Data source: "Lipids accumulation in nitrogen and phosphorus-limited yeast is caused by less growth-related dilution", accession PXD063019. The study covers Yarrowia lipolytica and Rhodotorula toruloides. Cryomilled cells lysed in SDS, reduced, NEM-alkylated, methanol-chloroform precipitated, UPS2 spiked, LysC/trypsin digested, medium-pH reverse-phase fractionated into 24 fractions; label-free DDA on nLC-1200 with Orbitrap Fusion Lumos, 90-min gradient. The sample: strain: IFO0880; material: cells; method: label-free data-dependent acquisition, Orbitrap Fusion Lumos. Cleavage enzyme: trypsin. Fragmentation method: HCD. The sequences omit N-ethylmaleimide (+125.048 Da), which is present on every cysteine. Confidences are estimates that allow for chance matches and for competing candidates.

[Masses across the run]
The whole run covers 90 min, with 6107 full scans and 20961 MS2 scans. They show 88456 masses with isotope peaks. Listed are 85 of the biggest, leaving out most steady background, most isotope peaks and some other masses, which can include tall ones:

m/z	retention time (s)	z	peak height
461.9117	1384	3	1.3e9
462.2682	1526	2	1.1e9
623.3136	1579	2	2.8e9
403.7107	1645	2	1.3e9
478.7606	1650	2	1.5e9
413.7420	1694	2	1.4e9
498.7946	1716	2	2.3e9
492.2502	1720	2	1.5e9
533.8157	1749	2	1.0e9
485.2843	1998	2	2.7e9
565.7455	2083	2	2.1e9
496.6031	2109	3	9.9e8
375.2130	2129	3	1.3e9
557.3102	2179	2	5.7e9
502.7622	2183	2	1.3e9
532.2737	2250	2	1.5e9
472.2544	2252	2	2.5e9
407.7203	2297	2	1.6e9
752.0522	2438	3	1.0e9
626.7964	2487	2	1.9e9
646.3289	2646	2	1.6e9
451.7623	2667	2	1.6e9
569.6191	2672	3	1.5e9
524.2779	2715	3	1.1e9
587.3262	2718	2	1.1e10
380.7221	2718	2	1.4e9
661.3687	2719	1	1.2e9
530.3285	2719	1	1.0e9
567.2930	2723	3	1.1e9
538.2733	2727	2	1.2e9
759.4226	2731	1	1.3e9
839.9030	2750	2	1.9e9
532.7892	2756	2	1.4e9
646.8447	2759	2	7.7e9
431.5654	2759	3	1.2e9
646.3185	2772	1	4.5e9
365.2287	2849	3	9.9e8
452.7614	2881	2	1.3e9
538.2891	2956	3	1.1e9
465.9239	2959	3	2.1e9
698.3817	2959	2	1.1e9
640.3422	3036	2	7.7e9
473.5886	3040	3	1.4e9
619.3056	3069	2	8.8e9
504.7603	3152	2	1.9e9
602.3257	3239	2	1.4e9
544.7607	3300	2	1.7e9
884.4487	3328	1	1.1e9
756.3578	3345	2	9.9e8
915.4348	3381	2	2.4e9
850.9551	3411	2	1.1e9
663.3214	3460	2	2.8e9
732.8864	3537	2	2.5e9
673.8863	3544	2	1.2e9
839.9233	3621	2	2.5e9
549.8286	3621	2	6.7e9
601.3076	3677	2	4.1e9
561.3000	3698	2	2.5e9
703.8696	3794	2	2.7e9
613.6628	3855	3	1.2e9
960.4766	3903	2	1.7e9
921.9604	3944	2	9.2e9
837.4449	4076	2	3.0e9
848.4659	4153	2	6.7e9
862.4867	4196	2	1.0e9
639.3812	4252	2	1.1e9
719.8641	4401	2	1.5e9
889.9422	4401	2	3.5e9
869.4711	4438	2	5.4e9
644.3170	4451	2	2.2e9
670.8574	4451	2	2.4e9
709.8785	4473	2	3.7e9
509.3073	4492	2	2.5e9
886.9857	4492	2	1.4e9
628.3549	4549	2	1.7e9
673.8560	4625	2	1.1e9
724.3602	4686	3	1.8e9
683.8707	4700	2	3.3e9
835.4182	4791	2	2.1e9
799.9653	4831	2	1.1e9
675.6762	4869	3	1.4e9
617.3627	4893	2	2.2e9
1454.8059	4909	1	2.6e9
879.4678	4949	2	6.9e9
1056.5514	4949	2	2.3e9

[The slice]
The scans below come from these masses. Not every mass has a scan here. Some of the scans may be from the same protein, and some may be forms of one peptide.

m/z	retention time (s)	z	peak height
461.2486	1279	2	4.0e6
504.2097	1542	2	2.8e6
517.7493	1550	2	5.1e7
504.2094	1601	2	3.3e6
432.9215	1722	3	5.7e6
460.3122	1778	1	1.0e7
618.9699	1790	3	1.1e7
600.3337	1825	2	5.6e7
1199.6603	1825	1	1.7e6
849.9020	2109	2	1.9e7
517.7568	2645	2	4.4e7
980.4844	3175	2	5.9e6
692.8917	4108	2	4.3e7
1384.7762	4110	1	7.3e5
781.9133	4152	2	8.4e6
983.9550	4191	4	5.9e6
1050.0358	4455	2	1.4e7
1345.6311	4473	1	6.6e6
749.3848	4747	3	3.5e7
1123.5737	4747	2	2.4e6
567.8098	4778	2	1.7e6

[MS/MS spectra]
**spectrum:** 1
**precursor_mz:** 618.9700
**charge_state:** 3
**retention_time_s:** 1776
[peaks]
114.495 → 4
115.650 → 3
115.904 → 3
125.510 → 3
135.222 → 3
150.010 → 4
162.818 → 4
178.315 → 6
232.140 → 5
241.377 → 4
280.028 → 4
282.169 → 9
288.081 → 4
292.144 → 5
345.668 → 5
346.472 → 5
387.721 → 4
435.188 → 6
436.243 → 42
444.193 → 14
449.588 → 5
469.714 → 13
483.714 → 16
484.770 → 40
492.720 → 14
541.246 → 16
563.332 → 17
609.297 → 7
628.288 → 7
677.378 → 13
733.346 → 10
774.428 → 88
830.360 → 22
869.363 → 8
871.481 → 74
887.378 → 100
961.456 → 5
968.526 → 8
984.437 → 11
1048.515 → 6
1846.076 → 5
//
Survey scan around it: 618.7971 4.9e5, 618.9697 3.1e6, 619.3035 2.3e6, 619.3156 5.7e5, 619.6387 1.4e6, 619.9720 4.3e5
Matched peaks:
m/z 282.169: y(5)^2
m/z 387.721: y(8)^2
m/z 435.188: b(10)-H2O^2
m/z 436.243: y(9)^2
m/z 444.193: b(10)^2
m/z 483.714: b(11)-H2O^2
m/z 484.770: y(10)^2
m/z 492.720: b(11)^2
m/z 541.246: b(12)^2
m/z 563.332: y(5)
m/z 677.378: y(7)
m/z 774.428: y(8)
m/z 830.360: b(9)
m/z 869.363: b(10)-H2O
m/z 871.481: y(9)
m/z 887.378: b(10)
m/z 968.526: y(10)
m/z 984.437: b(11)
Possible identities:
1. RWGGGGGSDGPPPGGPPPPR (confidence 90%)
Source protein: Branchpoint-bridging protein (FGENESH: predicted gene_3.493, A0A0K3CG57)

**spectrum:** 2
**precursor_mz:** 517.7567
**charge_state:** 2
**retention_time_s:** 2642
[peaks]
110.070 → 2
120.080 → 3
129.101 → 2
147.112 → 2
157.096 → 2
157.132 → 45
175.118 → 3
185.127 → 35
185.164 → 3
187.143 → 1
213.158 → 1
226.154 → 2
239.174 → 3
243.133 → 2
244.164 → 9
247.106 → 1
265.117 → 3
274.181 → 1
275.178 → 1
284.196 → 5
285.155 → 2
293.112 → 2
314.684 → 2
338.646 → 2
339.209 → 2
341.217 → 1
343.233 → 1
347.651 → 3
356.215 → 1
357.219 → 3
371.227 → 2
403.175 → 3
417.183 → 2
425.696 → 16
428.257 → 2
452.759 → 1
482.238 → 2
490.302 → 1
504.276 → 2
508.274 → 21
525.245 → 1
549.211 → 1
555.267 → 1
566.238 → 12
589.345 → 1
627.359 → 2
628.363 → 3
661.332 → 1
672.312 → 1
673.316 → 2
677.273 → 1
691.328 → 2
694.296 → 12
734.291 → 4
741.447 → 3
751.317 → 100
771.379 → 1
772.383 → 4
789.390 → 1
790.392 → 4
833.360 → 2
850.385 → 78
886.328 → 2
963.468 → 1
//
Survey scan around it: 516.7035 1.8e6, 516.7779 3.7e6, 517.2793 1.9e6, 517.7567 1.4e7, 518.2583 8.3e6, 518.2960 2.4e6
Matched peaks:
m/z 129.101: int. VG-CO
m/z 157.096: int. VG
m/z 157.132: a(2)
m/z 175.118: y(1)
m/z 185.127: b(2)
m/z 185.164: int. LV-CO
m/z 213.158: int. LV
m/z 284.196: b(3)
m/z 285.155: int. VGQ
m/z 341.217: b(4)
m/z 347.651: y(4)^2
m/z 403.175: y(2)
m/z 417.183: y(6)-NH3^2
m/z 425.696: y(6)^2
m/z 482.238: y(7)^2
m/z 549.211: y(3)-NH3
m/z 566.238: y(3)
m/z 677.273: y(4)-NH3
m/z 694.296: y(4)
m/z 734.291: y(5)-NH3
m/z 751.317: y(5)
m/z 833.360: y(6)-NH3
m/z 850.385: y(6)
m/z 963.468: y(7)
Possible identities:
1. ALVGQYCR (confidence 99%)
Source protein: Hsp90 chaperone protein kinase-targeting subunit (FGENESH: predicted gene_12.284, A0A0K3CMR0)

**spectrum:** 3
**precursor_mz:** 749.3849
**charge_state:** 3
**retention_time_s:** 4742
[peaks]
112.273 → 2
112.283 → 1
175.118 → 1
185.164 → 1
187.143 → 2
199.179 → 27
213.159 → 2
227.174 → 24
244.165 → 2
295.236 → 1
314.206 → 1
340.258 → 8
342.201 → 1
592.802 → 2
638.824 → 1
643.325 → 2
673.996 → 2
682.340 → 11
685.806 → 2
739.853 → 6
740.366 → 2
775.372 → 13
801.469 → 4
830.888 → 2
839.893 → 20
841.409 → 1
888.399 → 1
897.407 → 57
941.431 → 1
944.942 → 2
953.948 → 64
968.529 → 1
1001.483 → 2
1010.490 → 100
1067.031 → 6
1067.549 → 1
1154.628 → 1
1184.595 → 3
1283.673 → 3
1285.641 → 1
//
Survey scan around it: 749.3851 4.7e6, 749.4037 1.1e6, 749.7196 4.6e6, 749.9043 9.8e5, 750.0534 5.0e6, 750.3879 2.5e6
Matched peaks:
m/z 175.118: y(1)
m/z 199.179: a(2)
m/z 227.174: b(2)
m/z 340.258: b(3)
m/z 342.201: int. ILD
m/z 638.824: y(11)^2
m/z 673.996: y(18)^3
m/z 682.340: y(12)^2
m/z 739.853: y(13)^2
m/z 775.372: y(14)^2
m/z 801.469: y(7)
m/z 830.888: y(15)-H2O^2
m/z 839.893: y(15)^2
m/z 888.399: y(16)-H2O^2
m/z 897.407: y(16)^2
m/z 944.942: y(17)-H2O^2
m/z 953.948: y(17)^2
m/z 1001.483: y(18)-H2O^2
m/z 1010.490: y(18)^2
m/z 1067.031: y(19)^2
m/z 1184.595: b(11)-H2O
Possible identities:
1. IIILDEADSMTQDAQSALRR (confidence 99%)
Source protein: Replication factor C subunit 2 (RHTO0S_07e07888g, A0A061B0S6)

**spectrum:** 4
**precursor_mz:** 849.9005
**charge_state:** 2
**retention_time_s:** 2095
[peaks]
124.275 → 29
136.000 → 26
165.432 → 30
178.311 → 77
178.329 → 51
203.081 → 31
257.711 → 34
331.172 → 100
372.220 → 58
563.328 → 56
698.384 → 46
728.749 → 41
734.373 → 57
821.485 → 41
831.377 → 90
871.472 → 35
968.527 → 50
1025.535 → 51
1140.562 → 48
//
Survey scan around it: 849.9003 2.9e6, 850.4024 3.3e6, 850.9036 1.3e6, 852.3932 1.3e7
Relative to scan 1, this peptide measures about 156.10 Da lighter. Recurring here: scan 1's y(5), y(9) and y(10).
Matched peaks:
m/z 563.328: y(5)
m/z 871.472: y(9)
m/z 968.527: y(10)
m/z 1025.535: y(11)
m/z 1140.562: y(12)
Possible identities:
1. WGGGGGSDGPPPGGPPPPR (confidence 90%)
Source protein: Branchpoint-bridging protein (FGENESH: predicted gene_3.493, A0A0K3CG57)

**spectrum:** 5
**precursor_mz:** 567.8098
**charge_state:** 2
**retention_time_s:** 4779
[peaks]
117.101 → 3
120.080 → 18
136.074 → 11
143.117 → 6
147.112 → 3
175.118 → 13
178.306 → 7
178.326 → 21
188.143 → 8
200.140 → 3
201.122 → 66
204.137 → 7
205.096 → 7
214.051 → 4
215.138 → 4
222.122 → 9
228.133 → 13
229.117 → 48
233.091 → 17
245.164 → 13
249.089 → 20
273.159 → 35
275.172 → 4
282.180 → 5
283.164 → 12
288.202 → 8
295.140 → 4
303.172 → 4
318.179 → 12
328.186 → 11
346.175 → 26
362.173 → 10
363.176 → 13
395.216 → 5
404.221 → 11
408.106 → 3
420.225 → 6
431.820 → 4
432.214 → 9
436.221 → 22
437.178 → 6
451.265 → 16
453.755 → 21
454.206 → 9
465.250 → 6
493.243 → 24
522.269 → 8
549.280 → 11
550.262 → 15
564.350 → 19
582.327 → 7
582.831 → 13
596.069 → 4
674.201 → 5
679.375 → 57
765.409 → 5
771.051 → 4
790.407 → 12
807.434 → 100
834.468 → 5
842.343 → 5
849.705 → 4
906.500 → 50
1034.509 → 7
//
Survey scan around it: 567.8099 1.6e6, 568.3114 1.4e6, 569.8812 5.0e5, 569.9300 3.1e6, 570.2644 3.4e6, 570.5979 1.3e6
Matched peaks:
m/z 136.074: Y immonium
m/z 175.118: y(1)
m/z 200.140: int. VQ-CO
m/z 201.122: a(2)
m/z 228.133: int. VQ
m/z 229.117: b(2)
m/z 288.202: y(2)
m/z 328.186: b(3)
m/z 395.216: y(6)-H2O^2
m/z 404.221: y(6)^2
m/z 451.265: y(3)
m/z 453.755: y(7)^2
m/z 564.350: y(4)
m/z 679.375: y(5)
m/z 790.407: y(6)-NH3
m/z 807.434: y(6)
m/z 906.500: y(7)
Possible identities:
1. DLVQDLYLR (confidence 99%)
Source protein: RHTO0S19e02564g1_1 (RHTO0S_19e02564g, A0A061BNQ0)

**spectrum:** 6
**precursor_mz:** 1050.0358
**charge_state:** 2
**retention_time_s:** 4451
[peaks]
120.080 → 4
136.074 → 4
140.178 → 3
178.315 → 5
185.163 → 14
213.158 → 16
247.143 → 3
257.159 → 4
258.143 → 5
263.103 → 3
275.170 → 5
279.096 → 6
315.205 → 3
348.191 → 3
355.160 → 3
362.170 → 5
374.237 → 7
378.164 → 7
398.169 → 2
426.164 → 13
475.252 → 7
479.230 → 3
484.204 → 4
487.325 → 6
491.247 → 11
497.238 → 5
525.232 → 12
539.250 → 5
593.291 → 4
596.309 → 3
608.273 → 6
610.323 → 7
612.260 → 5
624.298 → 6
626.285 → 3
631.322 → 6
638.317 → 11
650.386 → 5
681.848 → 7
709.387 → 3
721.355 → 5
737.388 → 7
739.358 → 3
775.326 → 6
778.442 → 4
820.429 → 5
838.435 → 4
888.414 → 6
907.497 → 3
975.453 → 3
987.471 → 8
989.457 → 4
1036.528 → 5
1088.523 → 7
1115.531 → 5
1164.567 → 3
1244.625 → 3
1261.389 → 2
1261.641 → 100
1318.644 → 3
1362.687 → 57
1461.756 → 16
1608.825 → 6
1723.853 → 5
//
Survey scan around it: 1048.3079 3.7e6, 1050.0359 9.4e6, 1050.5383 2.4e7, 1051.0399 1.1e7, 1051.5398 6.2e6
Matched peaks:
m/z 120.080: F immonium
m/z 136.074: Y immonium
m/z 185.163: a(2)
m/z 213.158: b(2)
m/z 247.143: int. FV
m/z 257.159: y(2)-H2O
m/z 258.143: y(2)-NH3
m/z 263.103: int. DF
m/z 275.170: y(2)
m/z 279.096: int. YD
m/z 348.191: int. FVT
m/z 355.160: int. PQE
m/z 362.170: int. DFV
m/z 374.237: y(3)
m/z 378.164: int. VYD
m/z 426.164: int. YDF
m/z 484.204: int. PQEE
m/z 487.325: y(4)
m/z 491.247: b(4)
m/z 525.232: int. VYDF
m/z 610.323: a(5)
m/z 612.260: int. PQEEQ
m/z 631.322: y(10)^2
m/z 638.317: b(5)
m/z 650.386: y(5)
m/z 681.848: y(11)^2
m/z 709.387: a(6)
m/z 737.388: b(6)
m/z 775.326: int. PQEEQY
m/z 778.442: y(6)
m/z 820.429: b(7)-H2O
m/z 838.435: b(7)
m/z 907.497: y(7)
m/z 1036.528: y(8)
m/z 1244.625: y(10)-NH3
m/z 1261.641: y(10)
m/z 1362.687: y(11)
m/z 1461.756: y(12)
m/z 1608.825: y(13)
m/z 1723.853: y(14)
Possible identities:
1. IVYDFVTPQEEQYLVQK (confidence 99%)
Source protein: Fe2OG dioxygenase domain-containing protein (AAT19DRAFT_10482, A0A2S9ZYV7)

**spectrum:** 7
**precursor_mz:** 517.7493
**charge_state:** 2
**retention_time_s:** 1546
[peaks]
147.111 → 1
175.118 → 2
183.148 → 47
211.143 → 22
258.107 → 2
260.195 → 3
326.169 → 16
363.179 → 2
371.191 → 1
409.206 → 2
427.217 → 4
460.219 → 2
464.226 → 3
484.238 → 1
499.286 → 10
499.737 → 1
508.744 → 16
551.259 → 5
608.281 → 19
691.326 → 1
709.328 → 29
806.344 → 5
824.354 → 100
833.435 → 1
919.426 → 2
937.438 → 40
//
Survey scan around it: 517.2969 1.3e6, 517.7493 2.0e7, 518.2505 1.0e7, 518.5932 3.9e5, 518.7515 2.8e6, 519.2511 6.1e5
Matched peaks:
m/z 175.118: y(1)
m/z 183.148: a(2)
m/z 211.143: b(2)
m/z 326.169: b(3)
m/z 363.179: y(3)
m/z 409.206: b(4)-H2O
m/z 427.217: b(4)
m/z 460.219: y(9)-H2O^2
m/z 464.226: y(4)
m/z 484.238: b(5)
m/z 508.744: p-H2O^2
m/z 551.259: y(5)
m/z 608.281: y(6)
m/z 709.328: y(7)
m/z 806.344: y(8)-H2O
m/z 824.354: y(8)
m/z 919.426: y(9)-H2O
m/z 937.438: y(9)
Possible identities:
1. PLDTGSTGMR (confidence 99%)
Source protein: Replication factor C subunit 2 (RHTO0S_07e07888g, A0A061B0S6)

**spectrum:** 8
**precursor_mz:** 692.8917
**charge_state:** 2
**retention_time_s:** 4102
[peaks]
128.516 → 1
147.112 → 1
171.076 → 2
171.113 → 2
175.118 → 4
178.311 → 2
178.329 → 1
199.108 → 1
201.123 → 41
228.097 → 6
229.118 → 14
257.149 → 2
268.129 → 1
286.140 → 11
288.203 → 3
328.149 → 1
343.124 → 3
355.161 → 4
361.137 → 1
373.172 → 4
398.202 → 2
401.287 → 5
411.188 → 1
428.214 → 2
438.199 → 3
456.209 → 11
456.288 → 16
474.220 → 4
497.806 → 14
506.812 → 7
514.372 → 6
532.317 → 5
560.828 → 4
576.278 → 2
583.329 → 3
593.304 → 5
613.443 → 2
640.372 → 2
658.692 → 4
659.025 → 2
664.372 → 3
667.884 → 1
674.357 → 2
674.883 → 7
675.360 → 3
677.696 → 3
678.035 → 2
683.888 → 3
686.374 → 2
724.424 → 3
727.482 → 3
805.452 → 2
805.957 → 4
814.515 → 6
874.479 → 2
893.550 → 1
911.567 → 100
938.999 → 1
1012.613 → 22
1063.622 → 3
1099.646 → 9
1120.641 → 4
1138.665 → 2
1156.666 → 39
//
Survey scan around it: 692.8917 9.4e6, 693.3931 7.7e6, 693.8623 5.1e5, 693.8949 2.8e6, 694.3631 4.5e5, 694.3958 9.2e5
Matched peaks:
m/z 171.113: int. IG
m/z 175.118: y(1)
m/z 199.108: int. TP
m/z 201.123: a(2)
m/z 229.118: b(2)
m/z 268.129: b(3)-H2O
m/z 286.140: b(3)
m/z 288.203: y(2)
m/z 355.161: b(4)-H2O
m/z 373.172: b(4)
m/z 398.202: int. PSNV
m/z 401.287: y(3)
m/z 456.209: b(5)-H2O
m/z 456.288: y(8)^2
m/z 474.220: b(5)
m/z 497.806: y(9)-H2O^2
m/z 506.812: y(9)^2
m/z 514.372: y(4)
m/z 613.443: y(5)
m/z 683.888: p-H2O^2
m/z 727.482: y(6)
m/z 814.515: y(7)
m/z 893.550: y(8)-H2O
m/z 911.567: y(8)
m/z 1012.613: y(9)
m/z 1099.646: y(10)
m/z 1138.665: y(11)-H2O
m/z 1156.666: y(11)
Possible identities:
1. DIGSTPSNVILLR (confidence 99%)
Source protein: BY PROTMAP: gi|647397343|emb|CDR40319.1| RHTO0S05e01420g1_1 [Rhodosporidium toruloides] (FGENESH: predicted gene_6.480, A0A0K3CGH5)

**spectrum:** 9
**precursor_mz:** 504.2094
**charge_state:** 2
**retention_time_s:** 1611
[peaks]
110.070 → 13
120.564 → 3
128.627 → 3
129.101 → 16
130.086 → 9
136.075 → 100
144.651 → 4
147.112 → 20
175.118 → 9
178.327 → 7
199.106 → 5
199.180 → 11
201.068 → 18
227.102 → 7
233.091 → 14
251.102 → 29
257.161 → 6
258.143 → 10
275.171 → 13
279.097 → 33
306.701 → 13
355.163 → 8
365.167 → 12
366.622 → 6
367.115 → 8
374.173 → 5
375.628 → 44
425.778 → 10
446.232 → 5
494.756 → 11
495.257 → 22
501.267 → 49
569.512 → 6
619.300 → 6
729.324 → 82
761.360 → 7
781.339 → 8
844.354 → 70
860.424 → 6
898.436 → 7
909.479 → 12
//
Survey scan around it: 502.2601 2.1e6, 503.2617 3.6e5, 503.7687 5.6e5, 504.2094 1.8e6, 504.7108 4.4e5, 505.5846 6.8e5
Matched peaks:
m/z 129.101: y(1)-H2O
m/z 130.086: y(1)-NH3
m/z 136.075: Y immonium
m/z 147.112: y(1)
m/z 199.106: int. PE-CO
m/z 227.102: int. PE
m/z 251.102: a(2)
m/z 257.161: y(2)-H2O
m/z 258.143: y(2)-NH3
m/z 275.171: y(2)
m/z 279.097: b(2)
m/z 355.163: int. PEQ
m/z 365.167: y(5)^2
m/z 501.267: y(4)
m/z 729.324: y(5)
m/z 844.354: y(6)
Possible identities:
1. YDCPEQK (confidence 99%)
Source protein: Branchpoint-bridging protein (FGENESH: predicted gene_3.493, A0A0K3CG57)

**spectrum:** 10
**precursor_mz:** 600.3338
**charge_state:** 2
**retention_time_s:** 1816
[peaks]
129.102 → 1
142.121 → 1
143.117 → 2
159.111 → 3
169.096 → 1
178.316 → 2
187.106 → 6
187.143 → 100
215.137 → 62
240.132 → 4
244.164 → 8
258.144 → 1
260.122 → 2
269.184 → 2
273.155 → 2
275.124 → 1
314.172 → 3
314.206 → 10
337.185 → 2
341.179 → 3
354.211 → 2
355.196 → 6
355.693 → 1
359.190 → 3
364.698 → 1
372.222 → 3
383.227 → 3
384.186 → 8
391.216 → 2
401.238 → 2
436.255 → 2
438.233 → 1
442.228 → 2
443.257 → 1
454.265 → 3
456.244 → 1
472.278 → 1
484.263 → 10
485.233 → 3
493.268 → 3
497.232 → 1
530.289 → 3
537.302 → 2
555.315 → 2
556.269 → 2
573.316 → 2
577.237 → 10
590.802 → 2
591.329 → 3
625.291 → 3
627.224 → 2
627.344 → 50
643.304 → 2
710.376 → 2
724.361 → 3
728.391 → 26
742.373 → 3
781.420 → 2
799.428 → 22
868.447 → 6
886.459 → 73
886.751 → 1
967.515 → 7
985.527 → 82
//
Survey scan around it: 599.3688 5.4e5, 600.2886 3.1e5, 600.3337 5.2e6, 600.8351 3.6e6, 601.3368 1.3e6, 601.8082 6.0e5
Matched peaks:
m/z 129.102: y(1)-H2O
m/z 159.111: int. VS-CO
m/z 169.096: int. VS-H2O
m/z 187.106: int. VS
m/z 187.143: a(2)
m/z 215.137: b(2)
m/z 240.132: int. VSA-H2O
m/z 244.164: y(2)
m/z 258.144: int. VSA
m/z 260.122: int. SAT
m/z 314.172: y(6)^2
m/z 314.206: b(3)
m/z 354.211: y(3)-H2O
m/z 355.196: y(3)-NH3
m/z 355.693: y(7)-H2O^2
m/z 359.190: int. VSAT
m/z 364.698: y(7)^2
m/z 372.222: y(3)
m/z 383.227: b(4)-H2O
m/z 384.186: int. PSAQ
m/z 391.216: y(8)-H2O^2
m/z 401.238: b(4)
m/z 443.257: y(4)
m/z 454.265: b(5)-H2O
m/z 472.278: b(5)
m/z 484.263: y(10)-H2O^2
m/z 493.268: y(10)^2
m/z 530.289: y(5)
m/z 555.315: b(6)-H2O
m/z 573.316: b(6)
m/z 591.329: p-H2O^2
m/z 627.344: y(6)
m/z 710.376: y(7)-H2O
m/z 728.391: y(7)
m/z 781.420: y(8)-H2O
m/z 799.428: y(8)
m/z 868.447: y(9)-H2O
m/z 886.459: y(9)
m/z 967.515: y(10)-H2O
m/z 985.527: y(10)
Possible identities:
1. TIVSATPSAQPK (confidence 99%)
Source protein: Hsp90 chaperone protein kinase-targeting subunit (FGENESH: predicted gene_12.284, A0A0K3CMR0)

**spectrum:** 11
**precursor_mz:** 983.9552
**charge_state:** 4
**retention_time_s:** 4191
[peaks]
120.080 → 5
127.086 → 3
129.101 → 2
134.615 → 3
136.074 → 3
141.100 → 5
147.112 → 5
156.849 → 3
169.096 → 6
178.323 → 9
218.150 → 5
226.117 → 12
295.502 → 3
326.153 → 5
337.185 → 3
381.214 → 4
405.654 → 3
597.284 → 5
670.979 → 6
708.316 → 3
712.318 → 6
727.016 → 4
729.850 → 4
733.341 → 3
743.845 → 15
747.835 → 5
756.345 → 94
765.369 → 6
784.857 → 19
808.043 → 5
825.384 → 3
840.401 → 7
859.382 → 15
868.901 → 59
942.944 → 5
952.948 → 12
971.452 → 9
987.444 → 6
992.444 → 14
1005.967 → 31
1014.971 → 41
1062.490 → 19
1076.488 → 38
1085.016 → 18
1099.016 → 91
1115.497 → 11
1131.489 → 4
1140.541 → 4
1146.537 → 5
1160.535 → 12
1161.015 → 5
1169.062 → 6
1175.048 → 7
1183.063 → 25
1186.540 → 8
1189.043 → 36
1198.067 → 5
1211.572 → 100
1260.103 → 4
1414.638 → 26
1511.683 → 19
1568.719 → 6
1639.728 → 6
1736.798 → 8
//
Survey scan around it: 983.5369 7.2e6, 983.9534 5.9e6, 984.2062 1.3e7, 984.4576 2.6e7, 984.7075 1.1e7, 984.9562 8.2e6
Matched peaks:
m/z 120.080: F immonium
m/z 129.101: y(1)-H2O
m/z 136.074: Y immonium
m/z 147.112: y(1)
m/z 218.150: y(2)
m/z 226.117: int. GAP
m/z 326.153: int. PPM
m/z 337.185: int. PAPA
m/z 381.214: y(3)
m/z 597.284: y(5)
m/z 712.318: y(6)
m/z 747.835: y(13)-NH3^2
m/z 756.345: y(13)^2
m/z 784.857: y(14)^2
m/z 859.382: y(7)
m/z 868.901: y(16)^2
m/z 952.948: y(18)^2
m/z 987.444: y(8)
m/z 1062.490: b(20)^2
m/z 1115.497: y(9)
m/z 1146.537: b(22)^2
m/z 1186.540: y(10)
m/z 1414.638: y(12)
m/z 1511.683: y(13)
m/z 1568.719: y(14)
m/z 1639.728: y(15)
m/z 1736.798: y(16)
Possible identities:
1. DCTQRPGRPGFGAPP[+15.9949]GFGSPAPAGPPMAQQFDSEYAK as its M+2 isotope (confidence 25%)
2. DCTQRP[+15.9949]GRPGFGAPPGFGSPAPAGPPMAQQFDSEYAK as its M+2 isotope (confidence 25%)
3. DCTQRPGRP[+15.9949]GFGAPPGFGSPAPAGPPMAQQFDSEYAK as its M+2 isotope (confidence 25%)
4. DCTQRPGRPGFGAPPGFGSP[+15.9949]APAGPPMAQQFDSEYAK as its M+2 isotope (confidence 10%)
Source protein: Branchpoint-bridging protein (FGENESH: predicted gene_3.493, A0A0K3CG57)

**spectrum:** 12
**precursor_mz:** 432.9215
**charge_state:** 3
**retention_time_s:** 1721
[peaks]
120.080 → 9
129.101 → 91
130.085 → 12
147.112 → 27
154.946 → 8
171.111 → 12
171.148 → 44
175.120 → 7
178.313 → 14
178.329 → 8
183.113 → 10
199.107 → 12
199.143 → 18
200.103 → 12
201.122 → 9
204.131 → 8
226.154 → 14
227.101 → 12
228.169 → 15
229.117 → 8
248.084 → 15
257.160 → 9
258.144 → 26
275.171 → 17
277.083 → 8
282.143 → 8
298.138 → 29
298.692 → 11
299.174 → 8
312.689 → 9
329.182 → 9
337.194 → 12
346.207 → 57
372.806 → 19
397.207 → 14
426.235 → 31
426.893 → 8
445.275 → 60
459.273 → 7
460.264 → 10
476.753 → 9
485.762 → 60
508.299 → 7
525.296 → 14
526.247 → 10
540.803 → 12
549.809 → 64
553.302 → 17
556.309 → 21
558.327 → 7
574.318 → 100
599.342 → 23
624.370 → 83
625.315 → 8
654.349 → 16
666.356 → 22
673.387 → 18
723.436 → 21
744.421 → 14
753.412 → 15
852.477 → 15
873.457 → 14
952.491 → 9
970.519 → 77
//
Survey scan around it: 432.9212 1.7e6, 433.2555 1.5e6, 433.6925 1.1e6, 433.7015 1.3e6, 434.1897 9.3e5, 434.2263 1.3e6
Matched peaks:
m/z 129.101: y(1)-H2O
m/z 130.085: y(1)-NH3
m/z 147.112: y(1)
m/z 171.111: int. AV
m/z 171.148: a(2)
m/z 199.107: int. PE-CO
m/z 199.143: b(2)
m/z 200.103: int. AQ
m/z 201.122: int. VE-CO
m/z 226.154: int. KP
m/z 227.101: int. PE
m/z 228.169: int. VK
m/z 229.117: int. VE
m/z 257.160: y(2)-H2O
m/z 258.144: y(2)-NH3
m/z 275.171: y(2)
m/z 298.138: int. PEA
m/z 312.689: b(6)^2
m/z 329.182: y(3)-NH3
m/z 337.194: y(6)^2
m/z 346.207: y(3)
m/z 397.207: int. PEAV
m/z 426.235: int. KPEA
m/z 445.275: y(4)
m/z 476.753: y(9)-H2O^2
m/z 485.762: y(9)^2
m/z 526.247: int. PEAVE
m/z 540.803: y(10)-H2O^2
m/z 549.809: y(10)^2
m/z 556.309: y(5)-H2O
m/z 574.318: y(5)
m/z 599.342: y(11)^2
m/z 624.370: b(6)
m/z 625.315: int. PEAVEV
m/z 673.387: y(6)
m/z 723.436: b(7)
m/z 744.421: y(7)
m/z 852.477: b(8)
m/z 873.457: y(8)
m/z 970.519: y(9)
Possible identities:
1. VVKPEAVEVAQK (confidence 99%)
Source protein: Branchpoint-bridging protein (FGENESH: predicted gene_3.493, A0A0K3CG57)

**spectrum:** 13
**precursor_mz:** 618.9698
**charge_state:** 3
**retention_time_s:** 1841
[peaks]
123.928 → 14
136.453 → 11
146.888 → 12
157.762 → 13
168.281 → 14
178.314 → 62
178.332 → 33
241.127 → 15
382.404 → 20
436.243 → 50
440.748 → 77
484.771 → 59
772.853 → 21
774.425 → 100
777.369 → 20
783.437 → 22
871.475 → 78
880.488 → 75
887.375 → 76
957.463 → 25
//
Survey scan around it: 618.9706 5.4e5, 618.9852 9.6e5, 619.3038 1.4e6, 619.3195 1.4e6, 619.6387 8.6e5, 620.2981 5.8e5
The same precursor as scan 1. Shared peaks include that scan's b(10), y(8), y(9), y(9)^2 and y(10)^2.
Matched peaks:
m/z 436.243: y(9)^2
m/z 484.771: y(10)^2
m/z 774.425: y(8)
m/z 871.475: y(9)
m/z 887.375: b(10)
Possible identities:
1. RWGGGGGSDGPPPGGPPPPR (confidence 60%)
2. something else (confidence 40%)
Source protein: Branchpoint-bridging protein (FGENESH: predicted gene_3.493, A0A0K3CG57), if the peptide is right

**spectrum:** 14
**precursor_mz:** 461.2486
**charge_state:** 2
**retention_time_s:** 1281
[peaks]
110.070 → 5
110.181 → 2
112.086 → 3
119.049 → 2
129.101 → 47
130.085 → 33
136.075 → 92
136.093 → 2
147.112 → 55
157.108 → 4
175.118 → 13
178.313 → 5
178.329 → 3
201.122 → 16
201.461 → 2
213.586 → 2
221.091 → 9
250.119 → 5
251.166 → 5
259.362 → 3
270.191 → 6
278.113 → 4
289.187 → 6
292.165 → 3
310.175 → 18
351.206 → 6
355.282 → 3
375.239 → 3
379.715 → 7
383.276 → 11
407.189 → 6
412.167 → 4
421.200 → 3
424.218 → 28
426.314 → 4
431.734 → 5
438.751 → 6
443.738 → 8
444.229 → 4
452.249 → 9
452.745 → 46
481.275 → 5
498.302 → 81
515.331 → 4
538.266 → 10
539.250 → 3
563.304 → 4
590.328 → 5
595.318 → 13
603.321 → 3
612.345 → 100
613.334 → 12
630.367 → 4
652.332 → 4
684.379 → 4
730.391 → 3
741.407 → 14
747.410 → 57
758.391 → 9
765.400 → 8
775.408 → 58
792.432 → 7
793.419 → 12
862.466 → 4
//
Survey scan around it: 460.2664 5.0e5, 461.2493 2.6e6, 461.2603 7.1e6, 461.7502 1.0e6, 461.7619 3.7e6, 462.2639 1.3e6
Matched peaks: -
Possible identities: no peptide assigned
A peptide near this m/z would explain some peaks: RIIDNYK (2+), giving y(1) 147.112, b(2) 270.191, y(2) 310.175, b(3) 383.276, y(3) 424.218, b(4) 498.302, y(4) 539.250, b(5) 612.345, y(5) 652.332, b(6) 775.408

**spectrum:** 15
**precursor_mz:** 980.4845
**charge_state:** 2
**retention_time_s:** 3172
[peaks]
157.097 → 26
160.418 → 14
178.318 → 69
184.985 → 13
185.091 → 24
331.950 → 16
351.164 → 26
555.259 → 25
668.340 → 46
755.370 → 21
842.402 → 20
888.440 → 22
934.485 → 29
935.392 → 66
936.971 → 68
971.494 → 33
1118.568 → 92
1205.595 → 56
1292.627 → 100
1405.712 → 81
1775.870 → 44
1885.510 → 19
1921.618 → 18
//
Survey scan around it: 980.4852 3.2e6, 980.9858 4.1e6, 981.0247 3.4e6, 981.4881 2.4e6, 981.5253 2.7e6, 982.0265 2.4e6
Matched peaks:
m/z 157.097: a(2)
m/z 185.091: b(2)
m/z 351.164: b(4)-H2O
m/z 555.259: b(5)
m/z 668.340: b(6)
m/z 755.370: b(7)
m/z 842.402: b(8)
m/z 888.440: y(17)^2
m/z 934.485: y(9)
m/z 936.971: y(18)^2
m/z 971.494: p-H2O^2
m/z 1118.568: y(11)
m/z 1205.595: y(12)
m/z 1292.627: y(13)
m/z 1405.712: y(14)
m/z 1775.870: y(17)
Possible identities:
1. SPPSWLSSPSPTTTTASQK (confidence 90%)
Source protein: Fe2OG dioxygenase domain-containing protein (AAT19DRAFT_10482, A0A2S9ZYV7)

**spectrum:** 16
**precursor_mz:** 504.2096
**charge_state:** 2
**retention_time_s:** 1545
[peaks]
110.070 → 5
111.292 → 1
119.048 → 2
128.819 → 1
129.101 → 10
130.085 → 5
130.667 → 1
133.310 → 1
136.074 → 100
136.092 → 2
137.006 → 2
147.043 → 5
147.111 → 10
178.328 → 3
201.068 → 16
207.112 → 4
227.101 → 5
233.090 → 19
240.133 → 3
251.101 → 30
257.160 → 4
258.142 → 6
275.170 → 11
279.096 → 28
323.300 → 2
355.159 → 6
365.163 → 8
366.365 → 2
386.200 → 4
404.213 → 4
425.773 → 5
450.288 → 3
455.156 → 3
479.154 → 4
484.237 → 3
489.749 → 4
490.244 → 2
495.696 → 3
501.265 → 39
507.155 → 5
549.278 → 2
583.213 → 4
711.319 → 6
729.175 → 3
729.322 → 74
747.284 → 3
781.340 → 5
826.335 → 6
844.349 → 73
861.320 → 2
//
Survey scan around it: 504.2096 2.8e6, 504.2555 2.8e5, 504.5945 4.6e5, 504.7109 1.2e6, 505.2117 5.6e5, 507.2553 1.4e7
Same precursor as scan 9. Recurring here: that scan's b(2), y(1), y(2), y(4), y(5), y(5)^2 and y(6).
Matched peaks:
m/z 129.101: y(1)-H2O
m/z 130.085: y(1)-NH3
m/z 136.074: Y immonium
m/z 147.111: y(1)
m/z 227.101: int. PE
m/z 251.101: a(2)
m/z 257.160: y(2)-H2O
m/z 258.142: y(2)-NH3
m/z 275.170: y(2)
m/z 279.096: b(2)
m/z 355.159: int. PEQ
m/z 365.163: y(5)^2
m/z 386.200: y(3)-H2O
m/z 404.213: y(3)
m/z 455.156: int. CPE
m/z 479.154: a(3)
m/z 484.237: y(4)-NH3
m/z 495.696: p-NH3^2
m/z 501.265: y(4)
m/z 507.155: b(3)
m/z 583.213: int. CPEQ
m/z 711.319: y(5)-H2O
m/z 729.322: y(5)
m/z 826.335: y(6)-H2O
m/z 844.349: y(6)
m/z 861.320: b(6)
Possible identities:
1. YDCPEQK (confidence 99%)
Source protein: Branchpoint-bridging protein (FGENESH: predicted gene_3.493, A0A0K3CG57)

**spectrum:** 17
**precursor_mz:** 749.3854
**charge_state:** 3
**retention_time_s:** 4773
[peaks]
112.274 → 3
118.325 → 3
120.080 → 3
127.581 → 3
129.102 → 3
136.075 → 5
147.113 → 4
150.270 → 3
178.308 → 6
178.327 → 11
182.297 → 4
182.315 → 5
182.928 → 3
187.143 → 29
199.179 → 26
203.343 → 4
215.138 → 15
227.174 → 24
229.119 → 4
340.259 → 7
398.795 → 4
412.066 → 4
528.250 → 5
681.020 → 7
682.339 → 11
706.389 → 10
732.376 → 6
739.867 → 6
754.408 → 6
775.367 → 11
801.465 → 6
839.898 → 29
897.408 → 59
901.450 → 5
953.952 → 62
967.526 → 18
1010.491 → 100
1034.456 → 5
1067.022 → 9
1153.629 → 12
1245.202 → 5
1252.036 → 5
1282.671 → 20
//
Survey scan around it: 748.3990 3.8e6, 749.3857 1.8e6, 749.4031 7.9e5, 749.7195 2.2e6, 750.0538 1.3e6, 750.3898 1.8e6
Same precursor as scan 3. Recurring here: scan 3's y(12)^2, y(13)^2, y(14)^2, y(15)^2, y(16)^2, y(17)^2, y(18)^2 and y(19)^2.
Matched peaks:
m/z 199.179: a(2)
m/z 227.174: b(2)
m/z 229.119: int. LD
m/z 340.259: b(3)
m/z 682.339: y(12)^2
m/z 739.867: y(13)^2
m/z 775.367: y(14)^2
m/z 801.465: y(7)
m/z 839.898: y(15)^2
m/z 897.408: y(16)^2
m/z 953.952: y(17)^2
m/z 1010.491: y(18)^2
m/z 1067.022: y(19)^2
Possible identities:
1. IIILDEADSMTQDAQSALRR (confidence 90%)
Source protein: Replication factor C subunit 2 (RHTO0S_07e07888g, A0A061B0S6)

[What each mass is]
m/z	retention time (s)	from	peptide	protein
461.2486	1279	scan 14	no label	-
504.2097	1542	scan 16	YDCPEQK	Branchpoint-bridging protein (A0A0K3CG57)
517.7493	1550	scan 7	PLDTGSTGMR	Replication factor C subunit 2 (A0A061B0S6)
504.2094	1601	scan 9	YDCPEQK	Branchpoint-bridging protein (A0A0K3CG57)
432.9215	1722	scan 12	VVKPEAVEVAQK	Branchpoint-bridging protein (A0A0K3CG57)
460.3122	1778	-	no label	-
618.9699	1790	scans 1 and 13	RWGGGGGSDGPPPGGPPPPR	Branchpoint-bridging protein (A0A0K3CG57)
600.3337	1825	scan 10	TIVSATPSAQPK	Hsp90 chaperone protein kinase-targeting subunit (A0A0K3CMR0)
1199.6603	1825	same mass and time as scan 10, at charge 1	TIVSATPSAQPK	Hsp90 chaperone protein kinase-targeting subunit (A0A0K3CMR0)
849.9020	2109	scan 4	WGGGGGSDGPPPGGPPPPR	Branchpoint-bridging protein (A0A0K3CG57)
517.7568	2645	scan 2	ALVGQYCR	Hsp90 chaperone protein kinase-targeting subunit (A0A0K3CMR0)
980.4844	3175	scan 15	SPPSWLSSPSPTTTTASQK	Fe2OG dioxygenase domain-containing protein (A0A2S9ZYV7)
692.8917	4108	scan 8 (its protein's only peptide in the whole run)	DIGSTPSNVILLR	BY PROTMAP: gi|647397343|emb|CDR40319.1| RHTO0S05e01420g1_1 [Rhodosporidium toruloides] (A0A0K3CGH5) (rests on one peptide)
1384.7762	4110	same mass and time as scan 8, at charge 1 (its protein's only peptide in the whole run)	DIGSTPSNVILLR	BY PROTMAP: gi|647397343|emb|CDR40319.1| RHTO0S05e01420g1_1 [Rhodosporidium toruloides] (A0A0K3CGH5) (rests on one peptide)
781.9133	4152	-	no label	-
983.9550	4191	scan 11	DCTQRPGRPGFGAPP[+15.9949]GFGSPAPAGPPMAQQFDSEYAK as its M+2 isotope (site uncertain)	Branchpoint-bridging protein (A0A0K3CG57)
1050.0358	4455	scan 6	IVYDFVTPQEEQYLVQK	Fe2OG dioxygenase domain-containing protein (A0A2S9ZYV7)
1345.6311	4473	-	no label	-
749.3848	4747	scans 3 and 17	IIILDEADSMTQDAQSALRR	Replication factor C subunit 2 (A0A061B0S6)
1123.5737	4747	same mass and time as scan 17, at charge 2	IIILDEADSMTQDAQSALRR	Replication factor C subunit 2 (A0A061B0S6)
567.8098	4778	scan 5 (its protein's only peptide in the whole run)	DLVQDLYLR	RHTO0S19e02564g1_1 (A0A061BNQ0) (rests on one peptide)

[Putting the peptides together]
- Scans 1, 4, 9, 11, 12 and 16: 5 peptides of Branchpoint-bridging protein (FGENESH: predicted gene_3.493, A0A0K3CG57). These scans cover residues 26-45, 399-405, 425-461 and 906-917 of its 1061 residues. Scan 13 may belong here too.
- Scans 2 and 10: 2 peptides of Hsp90 chaperone protein kinase-targeting subunit (FGENESH: predicted gene_12.284, A0A0K3CMR0). These scans cover residues 191-202 and 312-319 of its 523 residues.
- Scans 3, 7 and 17: 2 peptides of Replication factor C subunit 2 (RHTO0S_07e07888g, A0A061B0S6). These scans cover residues 181-200 and 236-245 of its 418 residues.
- Scans 6 and 15: 2 peptides of Fe2OG dioxygenase domain-containing protein (AAT19DRAFT_10482, A0A2S9ZYV7). These scans cover residues 17-33 and 200-218 of its 332 residues.